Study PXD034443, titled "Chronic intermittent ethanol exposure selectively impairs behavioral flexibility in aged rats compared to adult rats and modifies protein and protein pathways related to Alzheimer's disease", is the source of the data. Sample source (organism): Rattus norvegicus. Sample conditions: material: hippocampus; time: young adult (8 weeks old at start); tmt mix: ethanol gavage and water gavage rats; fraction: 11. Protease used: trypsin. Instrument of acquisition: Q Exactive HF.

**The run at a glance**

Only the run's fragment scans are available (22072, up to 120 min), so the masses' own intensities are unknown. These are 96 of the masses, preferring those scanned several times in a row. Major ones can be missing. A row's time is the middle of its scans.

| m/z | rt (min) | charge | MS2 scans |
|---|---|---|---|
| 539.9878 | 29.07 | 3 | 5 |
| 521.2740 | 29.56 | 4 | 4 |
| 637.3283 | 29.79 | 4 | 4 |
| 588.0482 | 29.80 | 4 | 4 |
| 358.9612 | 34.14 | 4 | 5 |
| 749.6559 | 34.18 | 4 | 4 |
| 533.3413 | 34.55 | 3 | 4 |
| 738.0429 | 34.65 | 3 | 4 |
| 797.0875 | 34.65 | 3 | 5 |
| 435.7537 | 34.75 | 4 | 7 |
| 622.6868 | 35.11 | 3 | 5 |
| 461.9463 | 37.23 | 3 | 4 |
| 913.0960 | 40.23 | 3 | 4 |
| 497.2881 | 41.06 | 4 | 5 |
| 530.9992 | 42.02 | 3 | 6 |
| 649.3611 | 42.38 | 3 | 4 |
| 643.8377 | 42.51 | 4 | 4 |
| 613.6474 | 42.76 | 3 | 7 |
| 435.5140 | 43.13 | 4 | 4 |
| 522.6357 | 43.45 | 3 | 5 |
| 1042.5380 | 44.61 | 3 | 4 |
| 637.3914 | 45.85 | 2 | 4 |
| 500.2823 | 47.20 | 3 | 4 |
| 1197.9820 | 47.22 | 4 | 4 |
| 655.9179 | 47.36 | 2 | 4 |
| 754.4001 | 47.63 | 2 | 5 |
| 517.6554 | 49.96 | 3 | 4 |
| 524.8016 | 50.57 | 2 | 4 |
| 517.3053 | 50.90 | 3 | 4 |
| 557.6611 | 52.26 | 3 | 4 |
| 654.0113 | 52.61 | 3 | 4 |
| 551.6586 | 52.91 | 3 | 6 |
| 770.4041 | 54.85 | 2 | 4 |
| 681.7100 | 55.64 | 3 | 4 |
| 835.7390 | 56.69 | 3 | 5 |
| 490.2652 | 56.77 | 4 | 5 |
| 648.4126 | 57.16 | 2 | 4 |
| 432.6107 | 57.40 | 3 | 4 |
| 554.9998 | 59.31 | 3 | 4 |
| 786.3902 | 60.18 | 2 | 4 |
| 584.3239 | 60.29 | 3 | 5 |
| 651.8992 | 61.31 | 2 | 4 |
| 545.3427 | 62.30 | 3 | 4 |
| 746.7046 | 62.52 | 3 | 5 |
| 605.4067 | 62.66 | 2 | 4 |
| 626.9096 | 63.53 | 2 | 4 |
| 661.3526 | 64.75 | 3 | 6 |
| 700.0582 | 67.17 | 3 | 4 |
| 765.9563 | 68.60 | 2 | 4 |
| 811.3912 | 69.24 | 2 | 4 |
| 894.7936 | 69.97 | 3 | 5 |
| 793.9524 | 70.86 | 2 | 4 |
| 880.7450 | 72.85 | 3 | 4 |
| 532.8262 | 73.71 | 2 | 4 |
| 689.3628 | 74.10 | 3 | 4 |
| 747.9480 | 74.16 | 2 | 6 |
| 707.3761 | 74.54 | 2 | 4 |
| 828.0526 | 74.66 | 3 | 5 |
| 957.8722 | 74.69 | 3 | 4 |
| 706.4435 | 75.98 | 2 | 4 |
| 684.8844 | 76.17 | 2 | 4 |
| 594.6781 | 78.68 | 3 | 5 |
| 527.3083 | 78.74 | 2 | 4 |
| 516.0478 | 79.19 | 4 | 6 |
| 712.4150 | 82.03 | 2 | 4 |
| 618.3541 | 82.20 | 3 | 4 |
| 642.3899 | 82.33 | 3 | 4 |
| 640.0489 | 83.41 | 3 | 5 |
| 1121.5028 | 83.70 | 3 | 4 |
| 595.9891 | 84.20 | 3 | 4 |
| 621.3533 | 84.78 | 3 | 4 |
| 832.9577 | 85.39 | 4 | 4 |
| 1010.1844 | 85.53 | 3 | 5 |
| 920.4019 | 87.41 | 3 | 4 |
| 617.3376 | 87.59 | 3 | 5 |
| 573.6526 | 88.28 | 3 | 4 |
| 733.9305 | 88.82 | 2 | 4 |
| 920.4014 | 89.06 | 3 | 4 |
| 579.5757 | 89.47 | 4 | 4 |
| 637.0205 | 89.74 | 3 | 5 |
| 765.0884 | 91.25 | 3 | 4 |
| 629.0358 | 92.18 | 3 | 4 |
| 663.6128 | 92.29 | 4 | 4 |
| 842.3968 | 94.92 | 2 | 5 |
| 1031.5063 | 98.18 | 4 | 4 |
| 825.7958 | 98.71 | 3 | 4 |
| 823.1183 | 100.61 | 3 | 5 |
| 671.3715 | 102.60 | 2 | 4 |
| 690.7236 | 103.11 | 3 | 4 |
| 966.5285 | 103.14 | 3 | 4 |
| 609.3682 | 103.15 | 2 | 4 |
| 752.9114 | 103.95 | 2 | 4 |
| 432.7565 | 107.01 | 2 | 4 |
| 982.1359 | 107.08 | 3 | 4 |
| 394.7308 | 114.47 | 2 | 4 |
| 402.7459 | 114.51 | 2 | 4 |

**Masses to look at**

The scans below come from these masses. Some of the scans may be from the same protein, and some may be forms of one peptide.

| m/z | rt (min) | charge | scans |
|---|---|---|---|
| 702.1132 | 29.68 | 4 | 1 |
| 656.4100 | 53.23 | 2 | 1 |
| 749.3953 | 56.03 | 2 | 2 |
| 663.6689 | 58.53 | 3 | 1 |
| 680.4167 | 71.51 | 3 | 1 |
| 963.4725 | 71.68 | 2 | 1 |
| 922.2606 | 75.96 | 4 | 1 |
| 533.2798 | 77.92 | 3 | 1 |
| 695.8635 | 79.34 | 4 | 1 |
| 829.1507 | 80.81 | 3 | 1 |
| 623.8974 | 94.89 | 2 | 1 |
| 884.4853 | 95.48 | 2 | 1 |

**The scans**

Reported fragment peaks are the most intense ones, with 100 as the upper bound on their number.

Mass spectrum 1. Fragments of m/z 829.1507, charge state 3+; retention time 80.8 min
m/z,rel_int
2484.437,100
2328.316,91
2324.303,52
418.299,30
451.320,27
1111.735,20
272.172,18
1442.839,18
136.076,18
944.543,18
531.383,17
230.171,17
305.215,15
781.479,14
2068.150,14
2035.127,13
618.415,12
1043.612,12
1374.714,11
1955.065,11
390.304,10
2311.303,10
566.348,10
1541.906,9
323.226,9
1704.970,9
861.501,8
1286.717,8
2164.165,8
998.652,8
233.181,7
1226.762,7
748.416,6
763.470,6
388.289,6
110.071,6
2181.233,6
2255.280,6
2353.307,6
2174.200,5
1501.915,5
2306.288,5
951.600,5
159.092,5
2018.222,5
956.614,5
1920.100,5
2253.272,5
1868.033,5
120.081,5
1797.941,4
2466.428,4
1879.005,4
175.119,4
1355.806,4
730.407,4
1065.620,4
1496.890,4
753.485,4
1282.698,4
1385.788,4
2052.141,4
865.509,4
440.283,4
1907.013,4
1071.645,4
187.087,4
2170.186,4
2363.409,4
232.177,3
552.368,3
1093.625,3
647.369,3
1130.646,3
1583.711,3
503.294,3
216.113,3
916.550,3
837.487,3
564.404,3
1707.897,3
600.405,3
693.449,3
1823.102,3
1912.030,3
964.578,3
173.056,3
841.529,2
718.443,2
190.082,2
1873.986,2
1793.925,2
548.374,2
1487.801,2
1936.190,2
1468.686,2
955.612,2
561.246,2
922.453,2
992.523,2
Best hit: (tmtpro)-IISYYVSEDLK(tmtpro)DK(tmtpro) [0.99]
Protein: Switching B-cell complex subunit SWAP70 (Swap70, D3ZRE7)
Annotated peaks: 136.076 (imm(Y)); 305.215 (tag ion); 390.304 (a1); 418.299 (b1); 451.320 (y1); 531.383 (b2); 566.348 (y2); 600.405 (b3-H2O); 618.415 (b3); 753.485 (a4); 763.470 (b4-H2O); 781.479 (b4); 916.550 (a5); 944.543 (b5); 998.652 (y3); 1043.612 (b6); 1111.735 (y4); 1130.646 (b7); 1226.762 (y5); 1355.806 (y6); 1374.714 (b9); 1442.839 (y7); 1487.801 (b10); 1541.906 (y8); 1704.970 (y9); 1868.033 (y10); 1920.100 (b11); 1955.065 (y11); 2035.127 (b12); 2068.150 (y12)

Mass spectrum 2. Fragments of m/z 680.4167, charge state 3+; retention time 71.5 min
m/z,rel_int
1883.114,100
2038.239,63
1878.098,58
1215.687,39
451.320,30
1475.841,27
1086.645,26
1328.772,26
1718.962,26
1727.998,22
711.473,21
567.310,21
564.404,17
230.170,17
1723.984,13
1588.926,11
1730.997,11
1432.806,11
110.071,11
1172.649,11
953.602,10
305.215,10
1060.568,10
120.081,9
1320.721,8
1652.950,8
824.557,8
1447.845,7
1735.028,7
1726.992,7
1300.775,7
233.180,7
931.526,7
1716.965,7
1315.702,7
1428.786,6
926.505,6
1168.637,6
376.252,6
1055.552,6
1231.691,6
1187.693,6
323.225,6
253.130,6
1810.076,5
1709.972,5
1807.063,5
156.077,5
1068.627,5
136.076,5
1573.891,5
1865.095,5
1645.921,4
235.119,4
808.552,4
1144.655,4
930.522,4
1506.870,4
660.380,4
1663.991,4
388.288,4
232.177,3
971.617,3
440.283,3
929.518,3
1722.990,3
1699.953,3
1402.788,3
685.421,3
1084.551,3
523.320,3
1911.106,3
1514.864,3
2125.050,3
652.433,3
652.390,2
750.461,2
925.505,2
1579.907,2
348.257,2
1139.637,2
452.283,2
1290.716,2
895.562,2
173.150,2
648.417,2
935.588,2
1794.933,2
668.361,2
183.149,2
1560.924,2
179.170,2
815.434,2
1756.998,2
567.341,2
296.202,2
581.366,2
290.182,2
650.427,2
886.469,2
Best hit: (tmtpro)-AK(tmtpro)YDEIFLK(tmtpro) [0.99]
Protein: Epidermal growth factor receptor pathway substrate 15 (Eps15, A0A8I5YC99)
Annotated peaks: 120.081 (imm(F)); 136.076 (imm(Y)); 305.215 (tag ion); 348.257 (a1); 376.252 (b1); 451.320 (y1); 564.404 (y2); 711.473 (y3); 808.552 (b2); 824.557 (y4); 935.588 (y5-H2O); 953.602 (y5); 971.617 (b3); 1068.627 (y6); 1086.645 (b4); 1187.693 (a5); 1215.687 (b5); 1231.691 (y7); 1300.775 (a6); 1328.772 (b6); 1447.845 (a7); 1475.841 (b7); 1560.924 (a8); 1588.926 (b8); 1663.991 (y8)

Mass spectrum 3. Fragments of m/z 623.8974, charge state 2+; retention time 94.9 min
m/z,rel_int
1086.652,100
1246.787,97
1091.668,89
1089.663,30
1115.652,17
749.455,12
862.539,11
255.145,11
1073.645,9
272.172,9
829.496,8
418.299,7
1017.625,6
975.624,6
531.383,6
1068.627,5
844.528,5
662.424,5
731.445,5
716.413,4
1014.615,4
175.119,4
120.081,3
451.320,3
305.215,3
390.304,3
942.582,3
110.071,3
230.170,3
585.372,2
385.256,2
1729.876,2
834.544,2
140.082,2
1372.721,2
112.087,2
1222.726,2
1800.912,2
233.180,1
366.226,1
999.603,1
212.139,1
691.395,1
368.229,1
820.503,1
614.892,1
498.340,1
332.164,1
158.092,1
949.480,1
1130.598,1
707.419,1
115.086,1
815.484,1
Best hit: (tmtpro)-LLMSLLPR [0.99]
Protein: Adenylate cyclase type 1 (Adcy1, A0ABK0LB28)
Annotated peaks: 112.087 (imm(R-NH3)); 158.092 (y1-NH3); 175.119 (y1); 255.145 (y2-NH3); 272.172 (y2); 305.215 (tag ion); 332.164 (internal-LMS); 368.229 (y3-NH3); 385.256 (y3); 390.304 (a1); 418.299 (b1); 498.340 (y4); 531.383 (b2); 585.372 (y5); 614.892 (parent-H2O^2); 662.424 (b3); 716.413 (y6); 731.445 (b4-H2O); 749.455 (b4); 829.496 (y7); 834.544 (a5); 844.528 (b5-H2O); 862.539 (b5); 975.624 (b6); 1246.787 (parent)

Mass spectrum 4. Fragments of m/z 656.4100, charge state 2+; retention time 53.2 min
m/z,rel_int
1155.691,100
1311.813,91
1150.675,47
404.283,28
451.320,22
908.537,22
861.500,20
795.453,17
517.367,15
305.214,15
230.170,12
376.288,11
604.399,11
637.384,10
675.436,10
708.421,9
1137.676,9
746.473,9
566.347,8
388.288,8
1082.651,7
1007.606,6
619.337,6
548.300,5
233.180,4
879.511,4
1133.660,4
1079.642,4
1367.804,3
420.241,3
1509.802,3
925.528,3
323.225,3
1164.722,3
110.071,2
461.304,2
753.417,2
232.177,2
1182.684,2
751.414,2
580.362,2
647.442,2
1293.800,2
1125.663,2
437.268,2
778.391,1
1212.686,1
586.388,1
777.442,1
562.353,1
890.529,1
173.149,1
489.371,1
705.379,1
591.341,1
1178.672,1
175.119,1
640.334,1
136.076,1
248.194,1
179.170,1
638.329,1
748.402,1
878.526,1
Best hit: (tmtpro)-VLSAADK(tmtpro) [0.99]
Protein: a variant or close relative of Hemoglobin subunit alpha-1/2 (Hba1, P01946)
Annotated peaks: 305.214 (tag ion); 376.288 (a1); 404.283 (b1); 451.320 (y1); 489.371 (a2); 517.367 (b2); 566.347 (y2); 586.388 (b3-H2O); 604.399 (b3); 637.384 (y3); 647.442 (a4); 675.436 (b4); 708.421 (y4); 746.473 (b5); 777.442 (y5-H2O); 795.453 (y5); 861.500 (b6); 890.529 (y6-H2O); 908.537 (y6); 1311.813 (parent)

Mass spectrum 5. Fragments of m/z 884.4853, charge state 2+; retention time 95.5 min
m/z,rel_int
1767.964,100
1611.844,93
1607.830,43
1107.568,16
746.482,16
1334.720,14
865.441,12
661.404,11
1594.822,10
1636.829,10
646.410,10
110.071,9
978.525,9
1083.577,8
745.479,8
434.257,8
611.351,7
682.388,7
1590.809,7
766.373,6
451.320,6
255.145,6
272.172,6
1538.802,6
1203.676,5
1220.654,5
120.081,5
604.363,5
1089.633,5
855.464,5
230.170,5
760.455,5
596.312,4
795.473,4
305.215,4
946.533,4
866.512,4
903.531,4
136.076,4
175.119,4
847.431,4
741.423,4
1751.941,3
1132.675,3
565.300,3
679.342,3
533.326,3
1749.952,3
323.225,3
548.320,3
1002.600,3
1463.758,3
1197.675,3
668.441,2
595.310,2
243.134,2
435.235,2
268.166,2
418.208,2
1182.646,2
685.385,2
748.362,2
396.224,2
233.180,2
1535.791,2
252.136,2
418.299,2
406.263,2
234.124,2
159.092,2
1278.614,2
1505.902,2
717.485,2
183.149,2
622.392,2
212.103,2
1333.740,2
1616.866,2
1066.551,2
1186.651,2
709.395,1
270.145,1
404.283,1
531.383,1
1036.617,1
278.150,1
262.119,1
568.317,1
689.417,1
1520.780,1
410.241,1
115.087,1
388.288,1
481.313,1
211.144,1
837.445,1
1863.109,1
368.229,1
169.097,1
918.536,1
Best hit: (tmtpro)-EMNSVLEILYPR [0.99]
Protein: Cartilage acidic protein 1 (Crtac1, A0A096MJG4)
Annotated peaks: 136.076 (imm(Y)); 175.119 (y1); 255.145 (y2-NH3); 272.172 (y2); 305.215 (tag ion); 406.263 (a1); 418.208 (y3-NH3); 434.257 (b1); 435.235 (y3); 548.320 (y4); 565.300 (b2); 661.404 (y5); 679.342 (b3); 748.362 (b4-H2O); 766.373 (b4); 837.445 (a5); 847.431 (b5-H2O); 865.441 (b5); 903.531 (y7); 978.525 (b6); 1002.600 (y8); 1089.633 (y9); 1107.568 (b7); 1186.651 (y10-NH3); 1203.676 (y10); 1220.654 (b8); 1333.740 (b9); 1334.720 (y11); 1767.964 (parent)

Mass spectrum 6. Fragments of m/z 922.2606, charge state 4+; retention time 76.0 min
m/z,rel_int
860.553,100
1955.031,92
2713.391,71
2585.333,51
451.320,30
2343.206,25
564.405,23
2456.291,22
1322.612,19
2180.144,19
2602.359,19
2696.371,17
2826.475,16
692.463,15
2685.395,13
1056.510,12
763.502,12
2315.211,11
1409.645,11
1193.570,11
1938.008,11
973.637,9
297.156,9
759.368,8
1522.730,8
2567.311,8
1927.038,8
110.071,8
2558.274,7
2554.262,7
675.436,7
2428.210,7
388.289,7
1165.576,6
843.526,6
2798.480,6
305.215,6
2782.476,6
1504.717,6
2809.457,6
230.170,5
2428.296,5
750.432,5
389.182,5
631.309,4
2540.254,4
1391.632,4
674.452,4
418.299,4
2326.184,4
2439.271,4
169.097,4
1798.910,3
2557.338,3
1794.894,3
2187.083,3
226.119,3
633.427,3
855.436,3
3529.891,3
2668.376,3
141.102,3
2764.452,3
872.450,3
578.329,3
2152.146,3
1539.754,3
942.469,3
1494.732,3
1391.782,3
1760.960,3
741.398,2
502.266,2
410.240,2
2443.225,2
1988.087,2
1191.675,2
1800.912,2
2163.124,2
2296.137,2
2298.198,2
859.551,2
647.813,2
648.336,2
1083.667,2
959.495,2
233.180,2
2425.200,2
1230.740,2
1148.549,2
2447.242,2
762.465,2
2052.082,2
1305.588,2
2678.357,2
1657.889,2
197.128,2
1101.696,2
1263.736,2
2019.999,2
Best hit: (tmtpro)-LC(cam)YNSNHESLK(tmtpro)PQYLEQLPAQLK(tmtpro) [0.99]
Protein: Glutathione S-transferase Mu 5 (Gstm5, Q9Z1B2)
Annotated peaks: 110.071 (imm(H)); 141.102 (internal-PA-CO); 169.097 (internal-PA); 226.119 (internal-PQ); 297.156 (internal-PAQ); 305.215 (tag ion); 389.182 (internal-PQY); 410.240 (internal-QLPA); 418.299 (b1); 451.320 (y1); 502.266 (internal-PQYL); 564.405 (y2); 578.329 (b2); 631.309 (internal-PQYLE); 633.427 (internal-SLK(tmtpro)); 674.452 (y3-H2O); 675.436 (y3-NH3); 692.463 (y3); 741.398 (b3); 759.368 (internal-PQYLEQ); 762.465 (internal-ESLK(tmtpro)); 763.502 (y4); 843.526 (y5-NH3); 855.436 (b4); 860.553 (y5); 942.469 (b5); 973.637 (y6); 1056.510 (b6); 1101.696 (y7); 1165.576 (a7); 1193.570 (b7); 1230.740 (y8); 1305.588 (b8-NH3); 1322.612 (b8); 1391.632 (b9-H2O); 1409.645 (b9); 1494.732 (a10); 1504.717 (b10-H2O); 1522.730 (b10); 1927.038 (a11); 1938.008 (b11-NH3); 1955.031 (b11); 2052.082 (b12); 2152.146 (a13); 2163.124 (b13-NH3); 2180.144 (b13); 2315.211 (a14); 2326.184 (b14-NH3); 2343.206 (b14); 2428.296 (a15); 2439.271 (b15-NH3); 2456.291 (b15); 2557.338 (a16); 2567.311 (b16-H2O); 2585.333 (b16); 2685.395 (a17); 2696.371 (b17-NH3); 2713.391 (b17); 2798.480 (a18); 2809.457 (b18-NH3); 2826.475 (b18)

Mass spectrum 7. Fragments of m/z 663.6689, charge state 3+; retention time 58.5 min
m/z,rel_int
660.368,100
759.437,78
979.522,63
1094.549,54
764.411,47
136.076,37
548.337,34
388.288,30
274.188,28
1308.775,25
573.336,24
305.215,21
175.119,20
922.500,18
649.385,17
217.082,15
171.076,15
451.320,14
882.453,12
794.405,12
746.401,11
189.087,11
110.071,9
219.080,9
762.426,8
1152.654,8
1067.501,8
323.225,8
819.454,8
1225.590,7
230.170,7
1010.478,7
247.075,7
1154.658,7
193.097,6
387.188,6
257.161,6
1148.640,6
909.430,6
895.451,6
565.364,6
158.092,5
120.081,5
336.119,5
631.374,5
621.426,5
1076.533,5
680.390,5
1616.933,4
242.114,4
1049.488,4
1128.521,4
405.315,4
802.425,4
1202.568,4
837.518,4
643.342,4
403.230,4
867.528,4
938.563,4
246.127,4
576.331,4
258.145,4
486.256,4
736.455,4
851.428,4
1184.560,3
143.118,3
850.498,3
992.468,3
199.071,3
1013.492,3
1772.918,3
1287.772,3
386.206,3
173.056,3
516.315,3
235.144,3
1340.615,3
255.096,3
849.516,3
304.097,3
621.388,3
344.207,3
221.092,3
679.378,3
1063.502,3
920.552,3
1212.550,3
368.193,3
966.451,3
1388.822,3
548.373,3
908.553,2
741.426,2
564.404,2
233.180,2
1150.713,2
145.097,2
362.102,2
Best hit: TDK(tmtpro)DMDGYVSGLEVR [0.99]
Protein: Epidermal growth factor receptor pathway substrate 15 (Eps15, A0A8I5YC99)
Annotated peaks: 136.076 (imm(Y)); 158.092 (y1-NH3); 173.056 (internal-DG); 175.119 (y1); 189.087 (a2); 193.097 (internal-GY-CO); 199.071 (b2-H2O); 217.082 (b2); 219.080 (internal-DM-CO); 221.092 (internal-GY); 247.075 (internal-DM); 257.161 (y2-NH3); 258.145 (internal-SGL); 274.188 (y2); 304.097 (internal-MDG); 305.215 (tag ion); 336.119 (internal-DGY); 362.102 (internal-DMD); 386.206 (y3-NH3); 387.188 (internal-SGLE); 403.230 (y3); 516.315 (y4); 548.337 (internal-DK(tmtpro)); 573.336 (y5); 621.388 (a3); 631.374 (b3-H2O); 643.342 (y6-NH3); 649.385 (b3); 660.368 (y6); 679.378 (internal-K(tmtpro)DM); 741.426 (y7-H2O); 746.401 (b4-H2O); 759.437 (y7); 764.411 (b4); 794.405 (internal-DK(tmtpro)DM); 895.451 (b5); 922.500 (y8); 979.522 (y9); 992.468 (b6-H2O); 1010.478 (b6); 1049.488 (b7-H2O); 1067.501 (b7); 1076.533 (y10-H2O); 1094.549 (y10); 1212.550 (b8-H2O); 1225.590 (y11); 1340.615 (y12); 1772.918 (y13)

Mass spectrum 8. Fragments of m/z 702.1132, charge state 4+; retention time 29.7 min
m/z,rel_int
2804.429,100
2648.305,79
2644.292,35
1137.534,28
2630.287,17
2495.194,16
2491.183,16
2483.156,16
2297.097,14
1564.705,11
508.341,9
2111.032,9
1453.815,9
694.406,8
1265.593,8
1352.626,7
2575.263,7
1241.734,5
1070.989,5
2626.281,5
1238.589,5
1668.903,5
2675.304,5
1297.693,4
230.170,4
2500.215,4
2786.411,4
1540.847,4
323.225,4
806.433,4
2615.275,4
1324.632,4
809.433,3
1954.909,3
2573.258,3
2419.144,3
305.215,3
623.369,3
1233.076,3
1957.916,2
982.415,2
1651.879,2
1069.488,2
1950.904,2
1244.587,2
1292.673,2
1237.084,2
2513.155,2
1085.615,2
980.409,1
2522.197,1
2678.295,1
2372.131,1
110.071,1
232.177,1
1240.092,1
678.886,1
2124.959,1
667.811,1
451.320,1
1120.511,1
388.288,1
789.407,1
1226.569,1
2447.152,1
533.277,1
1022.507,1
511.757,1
Best hit: (tmtpro)-SREESEDQSPDK(tmtpro)DADGK(tmtpro) [0.99]
Protein: Bromodomain PHD finger transcription factor (Bptf, A0A8I5ZVH2)
Annotated peaks: 305.215 (tag ion); 451.320 (y1); 508.341 (y2); 511.757 (b6^2); 623.369 (y3); 667.811 (b9-H2O^2); 678.886 (y7^2); 694.406 (y4); 789.407 (b4-NH3); 806.433 (b4); 809.433 (y5); 1022.507 (b6); 1120.511 (b7-NH3); 1137.534 (b7); 1241.734 (y6); 1265.593 (b8); 1324.632 (a9); 1352.626 (b9); 1453.815 (y8); 1540.847 (y9); 1564.705 (b11); 1651.879 (y10-NH3); 1668.903 (y10); 2111.032 (y14-H2O)

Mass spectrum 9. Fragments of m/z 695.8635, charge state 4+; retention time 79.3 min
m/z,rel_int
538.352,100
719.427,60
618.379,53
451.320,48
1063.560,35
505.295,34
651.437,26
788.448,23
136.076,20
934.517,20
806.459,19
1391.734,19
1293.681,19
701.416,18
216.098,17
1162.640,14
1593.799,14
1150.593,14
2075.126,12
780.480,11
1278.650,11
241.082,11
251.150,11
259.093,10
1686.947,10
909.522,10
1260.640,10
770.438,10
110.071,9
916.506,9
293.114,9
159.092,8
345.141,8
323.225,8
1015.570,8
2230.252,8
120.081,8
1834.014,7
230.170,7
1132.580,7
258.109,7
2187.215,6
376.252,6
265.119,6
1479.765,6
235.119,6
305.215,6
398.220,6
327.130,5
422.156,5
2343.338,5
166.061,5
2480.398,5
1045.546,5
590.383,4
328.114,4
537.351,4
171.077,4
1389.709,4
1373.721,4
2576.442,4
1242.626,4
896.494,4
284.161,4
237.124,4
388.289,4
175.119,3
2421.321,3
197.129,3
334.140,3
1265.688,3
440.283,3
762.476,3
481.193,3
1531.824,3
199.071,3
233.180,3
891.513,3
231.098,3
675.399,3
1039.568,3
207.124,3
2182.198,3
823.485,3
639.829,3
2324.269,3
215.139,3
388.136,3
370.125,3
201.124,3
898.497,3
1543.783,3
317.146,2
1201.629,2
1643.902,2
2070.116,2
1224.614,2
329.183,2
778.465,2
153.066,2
Best hit: (tmtpro)-AEITSQESQISTYEEELSK(tmtpro) [0.99]
Protein: Epidermal growth factor receptor pathway substrate 15 (Eps15, A0A8I5YC99)
Annotated peaks: 136.076 (imm(Y)); 197.129 (internal-IT-H2O); 201.124 (internal-IS); 215.139 (internal-IT); 216.098 (internal-SQ); 231.098 (internal-EE-CO); 237.124 (internal-TY-CO); 241.082 (internal-EE-H2O); 258.109 (internal-QE); 259.093 (internal-EE); 265.119 (internal-TY); 293.114 (internal-YE); 305.215 (tag ion); 317.146 (internal-TSQ); 327.130 (internal-SQE-H2O); 329.183 (internal-SQI); 345.141 (internal-SQE); 370.125 (internal-EEE-H2O); 376.252 (b1); 388.136 (internal-EEE); 422.156 (internal-YEE); 451.320 (y1); 481.193 (internal-STYE); 505.295 (b2); 538.352 (y2); 590.383 (a3); 618.379 (b3); 651.437 (y3); 701.416 (b4-H2O); 719.427 (b4); 762.476 (y4-H2O); 778.465 (a5); 780.480 (y4); 788.448 (b5-H2O); 806.459 (b5); 891.513 (y5-H2O); 909.522 (y5); 916.506 (b6-H2O); 934.517 (b6); 1045.546 (b7-H2O); 1063.560 (b7); 1132.580 (b8-H2O); 1150.593 (b8); 1201.629 (y7); 1260.640 (b9-H2O); 1278.650 (b9); 1373.721 (b10-H2O); 1389.709 (y9); 1391.734 (b10)

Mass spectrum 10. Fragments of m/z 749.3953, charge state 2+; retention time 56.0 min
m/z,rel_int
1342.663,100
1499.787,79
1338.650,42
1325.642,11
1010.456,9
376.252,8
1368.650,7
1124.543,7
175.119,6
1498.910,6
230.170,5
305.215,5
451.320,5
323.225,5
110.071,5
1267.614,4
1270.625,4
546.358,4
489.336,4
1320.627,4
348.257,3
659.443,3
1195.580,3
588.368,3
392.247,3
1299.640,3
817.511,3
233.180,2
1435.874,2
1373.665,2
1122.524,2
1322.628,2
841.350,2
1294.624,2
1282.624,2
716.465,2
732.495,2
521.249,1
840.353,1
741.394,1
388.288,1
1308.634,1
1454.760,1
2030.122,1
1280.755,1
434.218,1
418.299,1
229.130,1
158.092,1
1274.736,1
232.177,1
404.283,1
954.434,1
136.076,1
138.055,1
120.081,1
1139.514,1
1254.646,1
Best hit: (tmtpro)-ALGLGTC(cam)SGMAR [0.90]
Protein: Synaptic vesicle 2-related protein (Svop, Q9Z2I7)
Annotated peaks: 158.092 (y1-NH3); 175.119 (y1); 229.130 (y2-NH3); 305.215 (tag ion); 348.257 (a1); 376.252 (b1); 434.218 (y4); 489.336 (b2); 521.249 (y5); 546.358 (b3); 659.443 (b4); 716.465 (b5); 817.511 (b6)

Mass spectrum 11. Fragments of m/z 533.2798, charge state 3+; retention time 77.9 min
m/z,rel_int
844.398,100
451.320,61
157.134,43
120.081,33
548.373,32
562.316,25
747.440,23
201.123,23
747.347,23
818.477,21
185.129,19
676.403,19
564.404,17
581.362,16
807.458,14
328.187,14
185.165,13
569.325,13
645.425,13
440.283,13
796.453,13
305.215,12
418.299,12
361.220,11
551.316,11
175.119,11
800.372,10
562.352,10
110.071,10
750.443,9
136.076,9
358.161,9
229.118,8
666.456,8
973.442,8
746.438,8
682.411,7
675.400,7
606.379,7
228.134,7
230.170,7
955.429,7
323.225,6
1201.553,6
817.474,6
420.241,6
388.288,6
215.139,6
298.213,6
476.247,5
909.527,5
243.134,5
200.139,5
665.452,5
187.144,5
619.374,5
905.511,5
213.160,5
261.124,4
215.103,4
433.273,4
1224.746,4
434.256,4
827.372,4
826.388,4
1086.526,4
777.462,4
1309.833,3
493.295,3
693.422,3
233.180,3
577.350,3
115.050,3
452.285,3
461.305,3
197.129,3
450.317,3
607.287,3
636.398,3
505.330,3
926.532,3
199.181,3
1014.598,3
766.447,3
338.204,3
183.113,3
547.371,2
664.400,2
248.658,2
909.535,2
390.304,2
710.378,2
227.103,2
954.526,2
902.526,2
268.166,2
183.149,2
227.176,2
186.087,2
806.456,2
Best hit: not identified

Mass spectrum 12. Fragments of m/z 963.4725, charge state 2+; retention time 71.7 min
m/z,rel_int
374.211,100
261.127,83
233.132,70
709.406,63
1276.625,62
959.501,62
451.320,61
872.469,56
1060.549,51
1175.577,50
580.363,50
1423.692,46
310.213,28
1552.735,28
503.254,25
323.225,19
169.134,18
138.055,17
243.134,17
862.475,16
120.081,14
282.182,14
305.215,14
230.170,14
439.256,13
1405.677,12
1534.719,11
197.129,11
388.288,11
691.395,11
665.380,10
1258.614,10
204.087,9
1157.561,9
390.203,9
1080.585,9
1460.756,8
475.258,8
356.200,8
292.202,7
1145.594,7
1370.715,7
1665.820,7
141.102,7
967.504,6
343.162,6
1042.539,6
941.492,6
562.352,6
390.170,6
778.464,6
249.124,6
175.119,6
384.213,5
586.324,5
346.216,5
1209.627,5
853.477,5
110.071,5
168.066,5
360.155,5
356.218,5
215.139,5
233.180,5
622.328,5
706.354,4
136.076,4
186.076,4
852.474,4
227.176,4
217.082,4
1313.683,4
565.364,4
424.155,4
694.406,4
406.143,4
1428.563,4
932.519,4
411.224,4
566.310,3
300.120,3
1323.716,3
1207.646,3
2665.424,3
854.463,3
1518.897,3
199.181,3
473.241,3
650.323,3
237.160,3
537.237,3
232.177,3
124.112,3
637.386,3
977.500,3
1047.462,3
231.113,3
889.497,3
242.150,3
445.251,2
Best hit: M(ox)LLEFTDTSYEEK(tmtpro) [0.99]
Protein: Glutathione S-transferase Mu 5 (Gstm5, Q9Z1B2)
Annotated peaks: 120.081 (imm(F)); 136.076 (imm(Y)); 197.129 (b2-CH4SO); 199.181 (internal-LL-CO); 215.139 (internal-LE-CO); 217.082 (internal-TD); 227.176 (internal-LL); 231.113 (internal-FT-H2O); 233.132 (a2); 243.134 (internal-LE); 249.124 (internal-FT); 261.127 (b2); 305.215 (tag ion); 310.213 (b3-CH4SO); 346.216 (a3); 356.200 (b3-H2O); 356.218 (internal-LLE); 374.211 (b3); 390.203 (internal-LEF); 439.256 (b4-CH4SO); 451.320 (y1); 475.258 (a4); 503.254 (b4); 562.352 (y2-H2O); 580.363 (y2); 586.324 (b5-CH4SO); 622.328 (a5); 650.323 (b5); 691.395 (y3-H2O); 709.406 (y3); 854.463 (y4-H2O); 872.469 (y4); 941.492 (y5-H2O); 959.501 (y5); 1042.539 (y6-H2O); 1060.549 (y6); 1157.561 (y7-H2O); 1175.577 (y7); 1258.614 (y8-H2O); 1276.625 (y8); 1405.677 (y9-H2O); 1423.692 (y9); 1534.719 (y10-H2O); 1552.735 (y10); 1665.820 (y11)

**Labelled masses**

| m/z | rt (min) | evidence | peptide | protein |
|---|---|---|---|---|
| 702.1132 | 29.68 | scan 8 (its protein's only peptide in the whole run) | (tmtpro)-SREESEDQSPDK(tmtpro)DADGK(tmtpro) | Bptf (rests on one peptide) |
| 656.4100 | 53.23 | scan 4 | (tmtpro)-VLSAADK(tmtpro) | a variant or close relative of Hba1 |
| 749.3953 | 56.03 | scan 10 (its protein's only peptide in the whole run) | (tmtpro)-ALGLGTC(cam)SGMAR | Svop (rests on one peptide) |
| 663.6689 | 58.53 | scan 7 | TDK(tmtpro)DMDGYVSGLEVR | Eps15 |
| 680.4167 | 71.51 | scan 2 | (tmtpro)-AK(tmtpro)YDEIFLK(tmtpro) | Eps15 |
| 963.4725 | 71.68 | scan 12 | M(ox)LLEFTDTSYEEK(tmtpro) | Gstm5 |
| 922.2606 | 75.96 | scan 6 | (tmtpro)-LC(cam)YNSNHESLK(tmtpro)PQYLEQLPAQLK(tmtpro) | Gstm5 |
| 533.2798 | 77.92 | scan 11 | unknown | - |
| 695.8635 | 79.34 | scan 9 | (tmtpro)-AEITSQESQISTYEEELSK(tmtpro) | Eps15 |
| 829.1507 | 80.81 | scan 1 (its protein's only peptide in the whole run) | (tmtpro)-IISYYVSEDLK(tmtpro)DK(tmtpro) | Swap70 (rests on one peptide) |
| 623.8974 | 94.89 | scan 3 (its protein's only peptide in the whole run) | (tmtpro)-LLMSLLPR | Adcy1 (rests on one peptide) |
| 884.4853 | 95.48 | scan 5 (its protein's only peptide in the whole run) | (tmtpro)-EMNSVLEILYPR | Crtac1 (rests on one peptide) |

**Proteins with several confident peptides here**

- Scans 2, 7 and 9: 3 peptides of Epidermal growth factor receptor pathway substrate 15 (Eps15, A0A8I5YC99). These scans cover residues 262-285 and 467-485 of its 933 residues.
- Scans 6 and 12: 2 peptides of Glutathione S-transferase Mu 5 (Gstm5, Q9Z1B2). These scans cover residues 23-35 and 118-140 of its 225 residues.